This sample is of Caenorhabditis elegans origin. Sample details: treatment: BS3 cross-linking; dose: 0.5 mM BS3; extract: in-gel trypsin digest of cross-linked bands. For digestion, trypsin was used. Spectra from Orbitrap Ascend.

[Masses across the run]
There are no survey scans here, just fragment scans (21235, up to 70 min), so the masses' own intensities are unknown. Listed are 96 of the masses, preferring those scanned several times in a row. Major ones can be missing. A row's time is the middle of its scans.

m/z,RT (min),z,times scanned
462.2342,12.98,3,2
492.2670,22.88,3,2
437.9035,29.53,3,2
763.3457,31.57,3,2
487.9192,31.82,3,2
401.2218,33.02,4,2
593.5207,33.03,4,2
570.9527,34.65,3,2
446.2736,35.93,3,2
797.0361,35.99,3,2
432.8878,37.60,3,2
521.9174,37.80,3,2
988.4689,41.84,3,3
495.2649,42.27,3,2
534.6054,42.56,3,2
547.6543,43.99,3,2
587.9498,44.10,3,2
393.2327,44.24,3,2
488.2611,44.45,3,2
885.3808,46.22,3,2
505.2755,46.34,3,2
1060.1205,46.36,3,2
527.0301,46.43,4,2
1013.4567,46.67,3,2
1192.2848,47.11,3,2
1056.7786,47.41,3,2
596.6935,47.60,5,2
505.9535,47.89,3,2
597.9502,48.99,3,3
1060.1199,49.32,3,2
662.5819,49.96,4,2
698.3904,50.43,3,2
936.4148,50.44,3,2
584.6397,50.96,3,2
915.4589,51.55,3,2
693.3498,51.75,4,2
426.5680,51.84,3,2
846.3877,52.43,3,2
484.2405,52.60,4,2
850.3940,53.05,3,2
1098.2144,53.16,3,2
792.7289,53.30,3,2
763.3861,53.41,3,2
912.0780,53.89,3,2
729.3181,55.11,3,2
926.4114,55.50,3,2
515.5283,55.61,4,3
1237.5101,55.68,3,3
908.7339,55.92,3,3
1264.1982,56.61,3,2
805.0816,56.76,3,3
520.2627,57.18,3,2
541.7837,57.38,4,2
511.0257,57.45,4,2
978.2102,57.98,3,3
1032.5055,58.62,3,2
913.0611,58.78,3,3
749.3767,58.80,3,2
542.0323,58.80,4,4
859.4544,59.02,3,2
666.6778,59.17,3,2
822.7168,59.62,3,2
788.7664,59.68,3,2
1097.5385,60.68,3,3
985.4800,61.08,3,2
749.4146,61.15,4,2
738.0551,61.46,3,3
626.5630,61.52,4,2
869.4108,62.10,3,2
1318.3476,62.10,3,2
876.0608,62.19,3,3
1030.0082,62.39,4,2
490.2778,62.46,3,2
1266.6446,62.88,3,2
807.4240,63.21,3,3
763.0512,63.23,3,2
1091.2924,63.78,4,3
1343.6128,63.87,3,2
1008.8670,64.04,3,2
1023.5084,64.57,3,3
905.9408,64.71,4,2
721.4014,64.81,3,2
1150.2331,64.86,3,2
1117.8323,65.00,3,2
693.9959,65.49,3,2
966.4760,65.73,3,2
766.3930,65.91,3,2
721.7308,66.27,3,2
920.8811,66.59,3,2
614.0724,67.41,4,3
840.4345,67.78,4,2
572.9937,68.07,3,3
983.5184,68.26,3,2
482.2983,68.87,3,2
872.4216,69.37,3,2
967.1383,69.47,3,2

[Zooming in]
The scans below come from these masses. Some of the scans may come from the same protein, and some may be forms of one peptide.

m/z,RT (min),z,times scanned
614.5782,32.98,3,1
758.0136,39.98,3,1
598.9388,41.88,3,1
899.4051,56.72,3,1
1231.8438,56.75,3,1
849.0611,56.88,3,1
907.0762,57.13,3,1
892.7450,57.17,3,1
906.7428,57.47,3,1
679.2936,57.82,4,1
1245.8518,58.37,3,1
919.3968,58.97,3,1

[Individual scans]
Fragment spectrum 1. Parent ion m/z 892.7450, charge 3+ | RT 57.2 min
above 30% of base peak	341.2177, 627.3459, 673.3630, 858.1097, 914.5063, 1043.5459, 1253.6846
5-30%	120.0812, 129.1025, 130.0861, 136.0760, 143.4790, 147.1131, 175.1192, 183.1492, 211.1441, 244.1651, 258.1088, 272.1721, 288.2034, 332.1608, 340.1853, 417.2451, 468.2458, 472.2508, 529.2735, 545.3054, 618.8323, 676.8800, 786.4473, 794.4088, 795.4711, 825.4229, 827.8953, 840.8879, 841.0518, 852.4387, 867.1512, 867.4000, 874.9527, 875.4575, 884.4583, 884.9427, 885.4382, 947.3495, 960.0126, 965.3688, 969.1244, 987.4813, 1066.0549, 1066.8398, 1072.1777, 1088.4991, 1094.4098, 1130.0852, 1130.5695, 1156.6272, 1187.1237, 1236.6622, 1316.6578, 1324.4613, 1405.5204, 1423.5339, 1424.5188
Putative peptide: MWSGEDSTAEDDVPLEQIQQEIR
Certainty: 0.99
Peak labels:
y_1	175.1192
int PL-CO	183.1492
int PL	211.1441
int EQ	258.1088
y_2	288.2034
int PLE	340.1853
y_3	417.2451
int PLEQ	468.2458
y_4	545.3054
y_10-NH3 2+	618.8323
y_10 2+	627.3459
y_5	673.3630
y_11 2+	676.8800
y_6	786.4473
y_7	914.5063
b_9-H2O	947.3495
b_9	965.3688
y_8	1043.5459
b_10	1094.4098
y_9	1156.6272
y_10-NH3	1236.6622
y_10	1253.6846
b_12	1324.4613
b_13-H2O	1405.5204
b_13	1423.5339

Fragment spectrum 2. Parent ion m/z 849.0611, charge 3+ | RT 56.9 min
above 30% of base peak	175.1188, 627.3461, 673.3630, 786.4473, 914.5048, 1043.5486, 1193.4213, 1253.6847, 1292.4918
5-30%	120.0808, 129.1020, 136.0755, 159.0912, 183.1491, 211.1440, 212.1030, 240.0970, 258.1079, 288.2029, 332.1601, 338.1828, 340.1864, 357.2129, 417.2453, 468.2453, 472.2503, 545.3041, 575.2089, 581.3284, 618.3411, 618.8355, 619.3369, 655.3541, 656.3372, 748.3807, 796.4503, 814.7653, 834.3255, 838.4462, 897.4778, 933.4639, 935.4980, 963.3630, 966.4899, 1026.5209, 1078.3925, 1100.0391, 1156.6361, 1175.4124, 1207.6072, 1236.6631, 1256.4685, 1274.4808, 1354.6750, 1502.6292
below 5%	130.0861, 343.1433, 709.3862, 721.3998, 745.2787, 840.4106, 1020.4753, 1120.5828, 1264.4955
Compared with scan 1, the neutral mass is about 131.05 Da lighter. Shared peaks include scan 1's y_4, y_5, y_6, y_7, y_8, y_9, y_10 and y_10 2+. Moved by the same mass: that scan's b_9 to 834.3255 (b_8 here), b_10 to 963.3630 (b_9 here), b_12 to 1193.4213 (b_11 here), b_13 to 1292.4918 (b_12 here).
Putative peptide: WSGEDSTAEDDVPLEQIQQEIR
Certainty: 0.99
Peak labels:
imm(W)	159.0912
y_1	175.1188
int PL-CO	183.1491
int PL	211.1440
int EQ-H2O	240.0970
int EQ	258.1079
y_2	288.2029
int PLE	340.1864
y_3	417.2453
int PLEQ	468.2453
y_4	545.3041
b_5	575.2089
int PLEQI	581.3284
y_10-H2O 2+	618.3411
y_10-NH3 2+	618.8355
y_10-NH3 2+ isotope	619.3369
y_10 2+	627.3461
y_5-H2O	655.3541
y_5-NH3	656.3372
y_5	673.3630
int PLEQIQ	709.3862
b_7-H2O	745.2787
y_6	786.4473
b_8	834.3255
y_7-NH3	897.4778
y_7	914.5048
y_16-H2O 2+	933.4639
b_9	963.3630
y_8-NH3	1026.5209
y_8	1043.5486
b_10	1078.3925
y_9	1156.6361
b_11-H2O	1175.4124
b_11	1193.4213
y_10-NH3	1236.6631
y_10	1253.6847
a_12	1264.4955
b_12-H2O	1274.4808
b_12	1292.4918
b_14	1502.6292

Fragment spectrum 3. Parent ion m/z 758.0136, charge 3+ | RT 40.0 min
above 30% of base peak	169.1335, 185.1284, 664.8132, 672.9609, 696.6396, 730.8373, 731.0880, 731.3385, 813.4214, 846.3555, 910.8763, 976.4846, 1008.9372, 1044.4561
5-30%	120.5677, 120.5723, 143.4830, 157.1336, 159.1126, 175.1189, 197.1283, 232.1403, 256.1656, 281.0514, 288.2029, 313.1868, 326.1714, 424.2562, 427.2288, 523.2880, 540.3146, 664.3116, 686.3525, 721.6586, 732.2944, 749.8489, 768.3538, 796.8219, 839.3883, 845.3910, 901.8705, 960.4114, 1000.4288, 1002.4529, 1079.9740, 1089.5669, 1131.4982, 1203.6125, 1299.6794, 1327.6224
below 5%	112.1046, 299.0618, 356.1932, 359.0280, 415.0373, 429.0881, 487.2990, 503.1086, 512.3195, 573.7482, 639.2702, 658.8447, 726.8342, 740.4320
Putative peptide: LAAPVEVEE[Carbamidomethyl]MEGDNNRNDGR
Certainty: 0.50
Not ruled out: LAAPVEVEEMEGD[Carbamidomethyl]NNRNDGR - 0.10; LAAPVEVE[Carbamidomethyl]EMEGDNNRNDGR - 0.05
Too few site-determining ions to place the modification firmly.
Peak labels for the first candidate:
a_2	157.1336
y_1	175.1189
b_2	185.1284
y_2	232.1403
b_3	256.1656
int PVE	326.1714
y_10 2+	573.7482
y_11 2+	639.2702
y_17 3+	672.9609
y_18 3+	696.6396
y_12 2+	732.2944
y_13 2+	796.8219
y_7	845.3910
y_14 2+	846.3555
y_15-H2O 2+	901.8705
y_15 2+	910.8763
y_17 2+	1008.9372
y_18 2+	1044.4561
y_19 2+	1079.9740

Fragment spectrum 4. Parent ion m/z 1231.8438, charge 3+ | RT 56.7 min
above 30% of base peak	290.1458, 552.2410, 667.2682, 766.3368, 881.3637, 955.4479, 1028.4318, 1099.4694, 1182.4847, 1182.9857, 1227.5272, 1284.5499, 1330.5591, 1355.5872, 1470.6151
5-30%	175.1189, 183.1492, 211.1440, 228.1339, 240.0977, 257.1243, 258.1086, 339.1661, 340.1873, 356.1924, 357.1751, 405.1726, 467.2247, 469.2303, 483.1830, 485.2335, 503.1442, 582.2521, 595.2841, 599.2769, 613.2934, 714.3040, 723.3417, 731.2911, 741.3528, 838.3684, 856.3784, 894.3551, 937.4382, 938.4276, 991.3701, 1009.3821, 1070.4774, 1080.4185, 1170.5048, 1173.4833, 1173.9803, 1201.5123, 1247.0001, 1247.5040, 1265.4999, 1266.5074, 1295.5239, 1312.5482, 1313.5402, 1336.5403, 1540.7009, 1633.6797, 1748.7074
Putative peptide: EQVQQQDVDMEPIEEM[Oxidation]DYDAGGAAFDVDFDDR
Certainty: 0.99
Peak labels:
y_1	175.1189
int PI-CO	183.1492
int PI	211.1440
int QV	228.1339
b_2-H2O	240.0977
int QQ	257.1243
b_2	258.1086
y_2	290.1458
b_3-H2O	339.1661
int EPI	340.1873
int QVQ	356.1924
b_3	357.1751
y_3	405.1726
b_4-H2O	467.2247
int EPIE	469.2303
b_4	485.2335
y_4	552.2410
b_5-H2O	595.2841
b_5	613.2934
y_5	667.2682
b_6-H2O	723.3417
int PIEEM[Oxidation]D	731.2911
b_6	741.3528
y_6	766.3368
b_7-H2O	838.3684
b_7	856.3784
y_7	881.3637
b_8-H2O	937.4382
b_8-NH3	938.4276
b_8	955.4479
y_8	1028.4318
b_9	1070.4774
y_9	1099.4694
y_10	1170.5048
y_21-H2O 2+	1173.4833
y_21-NH3 2+	1173.9803
y_21 2+	1182.4847
y_21 2+ isotope	1182.9857
b_10	1201.5123
y_11	1227.5272
y_22 2+	1247.0001
y_22 2+ isotope	1247.5040
y_12	1284.5499
b_11-NH3	1313.5402
b_11	1330.5591
y_13	1355.5872
y_14	1470.6151
b_13	1540.7009
y_15	1633.6797
y_16	1748.7074

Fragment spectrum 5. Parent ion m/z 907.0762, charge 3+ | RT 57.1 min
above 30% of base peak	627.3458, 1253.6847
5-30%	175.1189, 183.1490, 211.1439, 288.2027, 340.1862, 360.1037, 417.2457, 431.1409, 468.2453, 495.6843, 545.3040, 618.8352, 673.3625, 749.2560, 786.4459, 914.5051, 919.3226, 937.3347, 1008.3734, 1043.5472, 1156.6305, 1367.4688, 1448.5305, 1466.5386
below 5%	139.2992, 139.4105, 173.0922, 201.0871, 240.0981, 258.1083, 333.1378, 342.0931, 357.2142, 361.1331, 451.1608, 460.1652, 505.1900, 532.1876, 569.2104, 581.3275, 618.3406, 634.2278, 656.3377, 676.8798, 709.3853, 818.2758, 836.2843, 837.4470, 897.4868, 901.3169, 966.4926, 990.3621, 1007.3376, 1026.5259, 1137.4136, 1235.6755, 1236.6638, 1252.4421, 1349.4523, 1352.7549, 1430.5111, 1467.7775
Against scan 1, this peptide measures about 42.99 Da heavier. Shared peaks include scan 1's y_5, y_6, y_7, y_8, y_9, y_10, y_10 2+ and y_11 2+. Shifted by that mass: that scan's b_9 to 1008.3734, b_10 to 1137.4136, b_12 to 1367.4688, b_13 to 1466.5386.
Putative peptide: [Carbamyl]-MWSGEDSTAEDDVPLEQIQQEIR
Certainty: 0.75
Peak labels:
int TA	173.0922
y_1	175.1189
int PL-CO	183.1490
int AE	201.0871
int PL	211.1439
int EQ-H2O	240.0981
int EQ	258.1083
y_2	288.2027
a_2	333.1378
int PLE	340.1862
int EDD-H2O	342.0931
int EDD	360.1037
b_2	361.1331
y_3	417.2457
int AEDD	431.1409
int PLEQ	468.2453
b_4	505.1900
y_4	545.3040
int PLEQI	581.3275
y_10-H2O 2+	618.3406
y_10-NH3 2+	618.8352
y_10 2+	627.3458
b_5	634.2278
y_5-NH3	656.3377
y_5	673.3625
y_11 2+	676.8798
int PLEQIQ	709.3853
b_6	749.2560
y_6	786.4459
b_7-H2O	818.2758
b_7	836.2843
y_7-NH3	897.4868
y_7	914.5051
b_8-H2O	919.3226
b_8	937.3347
b_9-H2O	990.3621
b_9	1008.3734
y_8-NH3	1026.5259
y_8	1043.5472
b_10	1137.4136
y_9	1156.6305
y_10-H2O	1235.6755
y_10-NH3	1236.6638
b_11	1252.4421
y_10	1253.6847
b_12-H2O	1349.4523
y_11	1352.7549
b_12	1367.4688
b_13-H2O	1448.5305
b_13	1466.5386
y_12	1467.7775

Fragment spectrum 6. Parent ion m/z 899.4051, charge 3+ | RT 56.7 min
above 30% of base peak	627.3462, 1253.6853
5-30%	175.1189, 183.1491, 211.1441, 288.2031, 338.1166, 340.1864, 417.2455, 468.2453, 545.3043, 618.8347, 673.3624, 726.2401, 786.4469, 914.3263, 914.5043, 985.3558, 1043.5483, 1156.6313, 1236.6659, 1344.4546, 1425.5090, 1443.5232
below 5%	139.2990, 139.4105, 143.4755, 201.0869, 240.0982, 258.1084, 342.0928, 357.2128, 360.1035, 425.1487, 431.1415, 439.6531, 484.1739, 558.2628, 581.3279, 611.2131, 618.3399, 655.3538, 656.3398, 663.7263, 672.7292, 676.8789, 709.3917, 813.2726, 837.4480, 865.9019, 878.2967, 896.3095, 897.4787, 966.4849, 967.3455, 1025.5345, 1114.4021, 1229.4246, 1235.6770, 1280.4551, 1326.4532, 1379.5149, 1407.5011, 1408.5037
Relative to scan 1, the neutral mass is about 19.98 Da heavier. Shared peaks include scan 1's y_5, y_6, y_7, y_8, y_9, y_10, y_10 2+ and y_11 2+. Shifted by that mass: scan 1's b_9 to 985.3558, b_10 to 1114.4021, b_12 to 1344.4546, b_13 to 1443.5232.
Putative peptide: M[Oxidation]W[Trp->Kynurenin]SGEDSTAEDDVPLEQIQQEIR
Certainty: 0.90
Peak labels:
y_1	175.1189
int PL-CO	183.1491
int AE	201.0869
int PL	211.1441
int EQ-H2O	240.0982
int EQ	258.1084
y_2	288.2031
b_2	338.1166
int PLE	340.1864
int EDD-H2O	342.0928
int EDD	360.1035
y_3	417.2455
b_3	425.1487
int AEDD	431.1415
int PLEQ	468.2453
y_4	545.3043
int PLEQI	581.3279
b_5	611.2131
y_10-H2O 2+	618.3399
y_10-NH3 2+	618.8347
y_10 2+	627.3462
y_5-H2O	655.3538
y_5-NH3	656.3398
y_5	673.3624
y_11 2+	676.8789
int PLEQIQ	709.3917
b_6	726.2401
y_6	786.4469
b_7	813.2726
b_8-H2O	896.3095
y_7-NH3	897.4787
b_8	914.3263
y_7	914.5043
b_9-H2O	967.3455
b_9	985.3558
y_8-H2O	1025.5345
y_8	1043.5483
b_10	1114.4021
y_9	1156.6313
b_11	1229.4246
y_10-H2O	1235.6770
y_10-NH3	1236.6659
y_10	1253.6853
b_12-CH4SO	1280.4551
b_12-H2O	1326.4532
b_12	1344.4546
b_13-CH4SO	1379.5149
b_13-H2O	1425.5090
b_13	1443.5232

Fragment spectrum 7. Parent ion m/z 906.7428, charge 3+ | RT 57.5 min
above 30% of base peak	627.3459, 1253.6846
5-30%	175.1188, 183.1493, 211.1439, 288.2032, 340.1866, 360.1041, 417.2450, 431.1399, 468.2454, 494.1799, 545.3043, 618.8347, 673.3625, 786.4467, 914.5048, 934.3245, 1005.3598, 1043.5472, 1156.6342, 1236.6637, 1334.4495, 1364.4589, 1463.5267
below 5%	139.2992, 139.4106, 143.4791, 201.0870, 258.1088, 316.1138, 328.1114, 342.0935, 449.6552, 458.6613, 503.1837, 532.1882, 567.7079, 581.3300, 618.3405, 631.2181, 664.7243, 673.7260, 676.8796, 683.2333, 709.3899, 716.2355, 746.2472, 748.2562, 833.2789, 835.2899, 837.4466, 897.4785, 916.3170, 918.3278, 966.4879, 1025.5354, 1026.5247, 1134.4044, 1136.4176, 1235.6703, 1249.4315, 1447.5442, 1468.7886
Compared with scan 1, the neutral mass is about 41.99 Da heavier. The peaks in common include that scan's y_5, y_6, y_7, y_8, y_9, y_10, y_10 2+ and y_11 2+. Moved by the same mass: that scan's b_10 to 1136.4176.
Putative peptide: [Acetyl]-MWSGEDSTAEDDVPLEQIQQEIR
Certainty: 0.70
Peak labels:
y_1	175.1188
int PL-CO	183.1493
int AE	201.0870
int PL	211.1439
int EQ	258.1088
y_2	288.2032
int AED	316.1138
int PLE	340.1866
int EDD-H2O	342.0935
int EDD	360.1041
y_3	417.2450
int AEDD	431.1399
int PLEQ	468.2454
y_4	545.3043
int PLEQI	581.3300
y_10-H2O 2+	618.3405
y_10-NH3 2+	618.8347
y_10 2+	627.3459
y_5	673.3625
y_11 2+	676.8796
int PLEQIQ	709.3899
b_6	748.2562
y_6	786.4467
b_7	835.2899
y_7-NH3	897.4785
y_7	914.5048
b_8-H2O	918.3278
y_8-H2O	1025.5354
y_8-NH3	1026.5247
y_8	1043.5472
b_10	1136.4176
y_9	1156.6342
y_10-H2O	1235.6703
y_10-NH3	1236.6637
y_10	1253.6846

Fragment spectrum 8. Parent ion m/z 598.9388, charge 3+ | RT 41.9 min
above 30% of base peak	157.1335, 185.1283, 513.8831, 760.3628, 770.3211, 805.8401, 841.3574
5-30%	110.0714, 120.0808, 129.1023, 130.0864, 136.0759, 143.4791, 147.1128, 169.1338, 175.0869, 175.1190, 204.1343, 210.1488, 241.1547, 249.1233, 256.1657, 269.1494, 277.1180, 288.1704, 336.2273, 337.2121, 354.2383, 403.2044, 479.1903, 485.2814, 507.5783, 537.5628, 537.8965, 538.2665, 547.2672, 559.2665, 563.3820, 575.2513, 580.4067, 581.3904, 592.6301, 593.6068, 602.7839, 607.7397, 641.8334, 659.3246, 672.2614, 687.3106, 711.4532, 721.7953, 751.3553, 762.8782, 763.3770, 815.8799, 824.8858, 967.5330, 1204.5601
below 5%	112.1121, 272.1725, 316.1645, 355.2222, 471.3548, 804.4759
Putative peptide: LAAPVEVEEMEGDNNR with a sodium ion in place of a proton (+21.982 Da) (unlocalised)
Certainty: 0.90
Peak labels:
a_2	157.1335
y_1	175.1190
b_2	185.1283
b_3	256.1657
y_3	403.2044
y_13 3+	513.8831
y_14 3+	537.5628
y_14 3+ isotope	537.8965
y_5	575.2513
y_10 2+	607.7397
y_11 2+	672.2614
y_12 2+	721.7953
y_13 2+	770.3211
y_14 2+	805.8401
y_15 2+	841.3574

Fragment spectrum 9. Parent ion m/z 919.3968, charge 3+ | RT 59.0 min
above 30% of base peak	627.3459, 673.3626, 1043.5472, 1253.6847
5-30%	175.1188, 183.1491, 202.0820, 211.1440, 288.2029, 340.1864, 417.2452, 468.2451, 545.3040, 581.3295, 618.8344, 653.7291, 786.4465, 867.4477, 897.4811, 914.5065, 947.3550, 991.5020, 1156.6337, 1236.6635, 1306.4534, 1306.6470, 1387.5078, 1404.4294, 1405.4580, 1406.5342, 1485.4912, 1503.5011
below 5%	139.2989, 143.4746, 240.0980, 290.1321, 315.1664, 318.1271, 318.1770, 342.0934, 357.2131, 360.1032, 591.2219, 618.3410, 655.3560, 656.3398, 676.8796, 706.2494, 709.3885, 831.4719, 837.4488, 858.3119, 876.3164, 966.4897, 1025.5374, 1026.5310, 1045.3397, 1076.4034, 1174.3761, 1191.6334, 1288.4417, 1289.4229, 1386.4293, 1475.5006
Against scan 1, this peptide measures about 79.96 Da heavier. The peaks in common include scan 1's y_5, y_6, y_7, y_8, y_9, y_10, y_10 2+ and y_11 2+. Moved by the same mass: that scan's b_9 to 1045.3397, b_10 to 1174.3761, b_12 to 1404.4294, b_13 to 1503.5011.
Putative peptide: MWSGEDS[Phospho]TAEDDVPLEQIQQEIR
Certainty: 0.65
Not ruled out: MWSGEDST[Phospho]AEDDVPLEQIQQEIR - 0.30
Too few site-determining ions to place the modification firmly.
Peak labels for the first candidate:
y_1	175.1188
int PL-CO	183.1491
int PL	211.1440
y_2	288.2029
a_2	290.1321
b_2	318.1271
int PLE	340.1864
int EDD-H2O	342.0934
int EDD	360.1032
y_3	417.2452
int PLEQ	468.2451
y_4	545.3040
int PLEQI	581.3295
b_5	591.2219
y_10-H2O 2+	618.3410
y_10-NH3 2+	618.8344
y_10 2+	627.3459
y_5-H2O	655.3560
y_5-NH3	656.3398
y_5	673.3626
y_11 2+	676.8796
b_6	706.2494
int PLEQIQ	709.3885
y_6	786.4465
b_8-H3PO4	876.3164
y_7-NH3	897.4811
y_7	914.5065
b_9-H3PO4	947.3550
y_8-H2O	1025.5374
y_8	1043.5472
b_9	1045.3397
b_10-H3PO4	1076.4034
y_9	1156.6337
b_10	1174.3761
y_10-NH3	1236.6635
y_10	1253.6847
b_12-H3PO4	1306.4534
b_12-H2O	1386.4293
b_12	1404.4294
a_13	1475.5006
b_13-H2O	1485.4912
b_13	1503.5011

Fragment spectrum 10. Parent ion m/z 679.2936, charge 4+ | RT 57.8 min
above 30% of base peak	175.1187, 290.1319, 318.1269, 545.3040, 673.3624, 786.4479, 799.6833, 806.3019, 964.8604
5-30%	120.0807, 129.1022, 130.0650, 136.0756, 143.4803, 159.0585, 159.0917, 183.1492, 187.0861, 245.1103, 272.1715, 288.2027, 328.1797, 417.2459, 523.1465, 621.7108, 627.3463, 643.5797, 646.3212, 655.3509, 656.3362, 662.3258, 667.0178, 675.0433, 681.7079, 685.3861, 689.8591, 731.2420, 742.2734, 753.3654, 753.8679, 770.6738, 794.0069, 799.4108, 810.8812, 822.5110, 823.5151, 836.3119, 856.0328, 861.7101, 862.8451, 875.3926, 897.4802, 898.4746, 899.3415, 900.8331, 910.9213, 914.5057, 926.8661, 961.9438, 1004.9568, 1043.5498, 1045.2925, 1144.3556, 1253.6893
Compared with scan 1, this peptide measures about 37.93 Da heavier. Shared peaks include scan 1's y_3, y_4, y_5, y_6, y_7, y_8, y_10 and y_10 2+.
Putative peptide: MWSGEDSTAEDDVPLEQIQQEIR and a calcium ion in place of two protons (+37.947 Da), position not fixed by the fragments
Certainty: 0.90
Peak labels:
imm(W)	159.0917
y_1	175.1187
y_2	288.2027
a_2	290.1319
b_2	318.1269
y_5-H2O 2+	328.1797
y_3	417.2459
y_4	545.3040
y_10 2+	627.3463
y_5-H2O	655.3509
y_5-NH3	656.3362
y_5	673.3624
parent-NH3 4+	675.0433
y_12 2+	753.3654
y_12 2+ isotope	753.8679
y_6	786.4479
y_13 2+	810.8812
y_7-NH3	897.4802
y_15 2+	910.9213
y_7	914.5057
y_17 2+	1004.9568
y_8	1043.5498
y_10	1253.6893

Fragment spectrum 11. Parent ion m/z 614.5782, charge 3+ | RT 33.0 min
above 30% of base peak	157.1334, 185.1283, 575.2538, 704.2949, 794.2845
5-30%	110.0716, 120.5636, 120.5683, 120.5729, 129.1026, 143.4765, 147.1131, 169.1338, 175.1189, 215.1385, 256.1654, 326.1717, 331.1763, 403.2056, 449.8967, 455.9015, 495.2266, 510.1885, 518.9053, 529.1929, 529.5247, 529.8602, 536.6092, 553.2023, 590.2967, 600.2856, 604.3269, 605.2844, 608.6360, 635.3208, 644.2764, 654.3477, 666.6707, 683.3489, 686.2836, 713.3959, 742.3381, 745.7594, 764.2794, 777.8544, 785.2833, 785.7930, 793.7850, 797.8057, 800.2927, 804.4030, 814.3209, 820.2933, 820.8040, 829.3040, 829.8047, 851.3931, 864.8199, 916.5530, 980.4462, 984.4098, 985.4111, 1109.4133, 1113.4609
Relative to scan 8, the neutral mass is about 46.92 Da heavier. The peaks in common include that scan's b_2, b_3, y_1, y_3 and y_5. Shifted by that mass, divided by the ion's charge: scan 8's y_13 2+ to 793.7850, y_13 3+ to 529.5247, y_14 2+ to 829.3040, y_14 3+ to 553.2023, y_15 2+ to 864.8199.
Putative peptide: LAAPVEVEEM[Oxidation]EGDNNR with an iron(III) ion in place of three protons (+52.911 Da) (unlocalised)
Certainty: 0.90
Peak labels:
a_2	157.1334
y_1	175.1189
b_2	185.1283
b_3	256.1654
y_3	403.2056
y_13 3+	529.5247
y_13 3+ isotope	529.8602
y_14 3+	553.2023
y_5	575.2538
y_6-H2O	686.2836
y_6	704.2949
y_13 2+	793.7850
y_13 2+ isotope	794.2845
y_14-H2O 2+	820.2933
y_14 2+	829.3040
y_14 2+ isotope	829.8047
y_15 2+	864.8199
y_9	1109.4133

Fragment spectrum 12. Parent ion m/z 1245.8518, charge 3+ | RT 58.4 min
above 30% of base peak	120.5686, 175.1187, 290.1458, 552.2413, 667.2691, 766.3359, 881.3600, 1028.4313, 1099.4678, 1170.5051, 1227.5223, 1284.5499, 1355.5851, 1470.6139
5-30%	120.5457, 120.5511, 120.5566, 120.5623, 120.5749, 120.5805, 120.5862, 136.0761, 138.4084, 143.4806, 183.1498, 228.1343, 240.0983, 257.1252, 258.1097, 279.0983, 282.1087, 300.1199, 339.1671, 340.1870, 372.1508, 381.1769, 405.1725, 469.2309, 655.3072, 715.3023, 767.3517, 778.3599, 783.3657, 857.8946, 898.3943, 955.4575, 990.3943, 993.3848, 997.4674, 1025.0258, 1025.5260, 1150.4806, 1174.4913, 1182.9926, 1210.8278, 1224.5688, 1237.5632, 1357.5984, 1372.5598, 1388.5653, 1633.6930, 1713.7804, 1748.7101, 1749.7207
Putative peptide: unassigned

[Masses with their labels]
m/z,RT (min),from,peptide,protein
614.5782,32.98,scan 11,"LAAPVEVEEM[Oxidation]EGDNNR and an iron(III) ion in place of three protons (+52.911 Da), position not fixed by the fragments",dpy-26
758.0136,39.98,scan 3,LAAPVEVEE[Carbamidomethyl]MEGDNNRNDGR (uncertain),"dpy-26, if the peptide is right"
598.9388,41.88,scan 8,"LAAPVEVEEMEGDNNR plus a sodium ion in place of a proton (+21.982 Da), site not determined",dpy-26
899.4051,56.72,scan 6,M[Oxidation]W[Trp->Kynurenin]SGEDSTAEDDVPLEQIQQEIR,dpy-26
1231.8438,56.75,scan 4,EQVQQQDVDMEPIEEM[Oxidation]DYDAGGAAFDVDFDDR,dpy-26
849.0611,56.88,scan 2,WSGEDSTAEDDVPLEQIQQEIR,dpy-26
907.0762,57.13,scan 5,[Carbamyl]-MWSGEDSTAEDDVPLEQIQQEIR (uncertain),"dpy-26, if the peptide is right"
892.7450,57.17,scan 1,MWSGEDSTAEDDVPLEQIQQEIR,dpy-26
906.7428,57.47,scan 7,[Acetyl]-MWSGEDSTAEDDVPLEQIQQEIR (uncertain),"dpy-26, if the peptide is right"
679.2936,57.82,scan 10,"MWSGEDSTAEDDVPLEQIQQEIR and a calcium ion in place of two protons (+37.947 Da), position not fixed by the fragments",dpy-26
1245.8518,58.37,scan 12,unknown,-
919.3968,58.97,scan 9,MWSGEDS[Phospho]TAEDDVPLEQIQQEIR (site uncertain),dpy-26

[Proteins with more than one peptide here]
- Scans 1, 2, 4, 6, 8, 9, 10 and 11: 4 peptides of Condensin complex subunit dpy-26 (dpy-26, G5EGE9). These scans cover residues 610-680 of its 1263 residues. Scans 3, 5 and 7 may belong here too.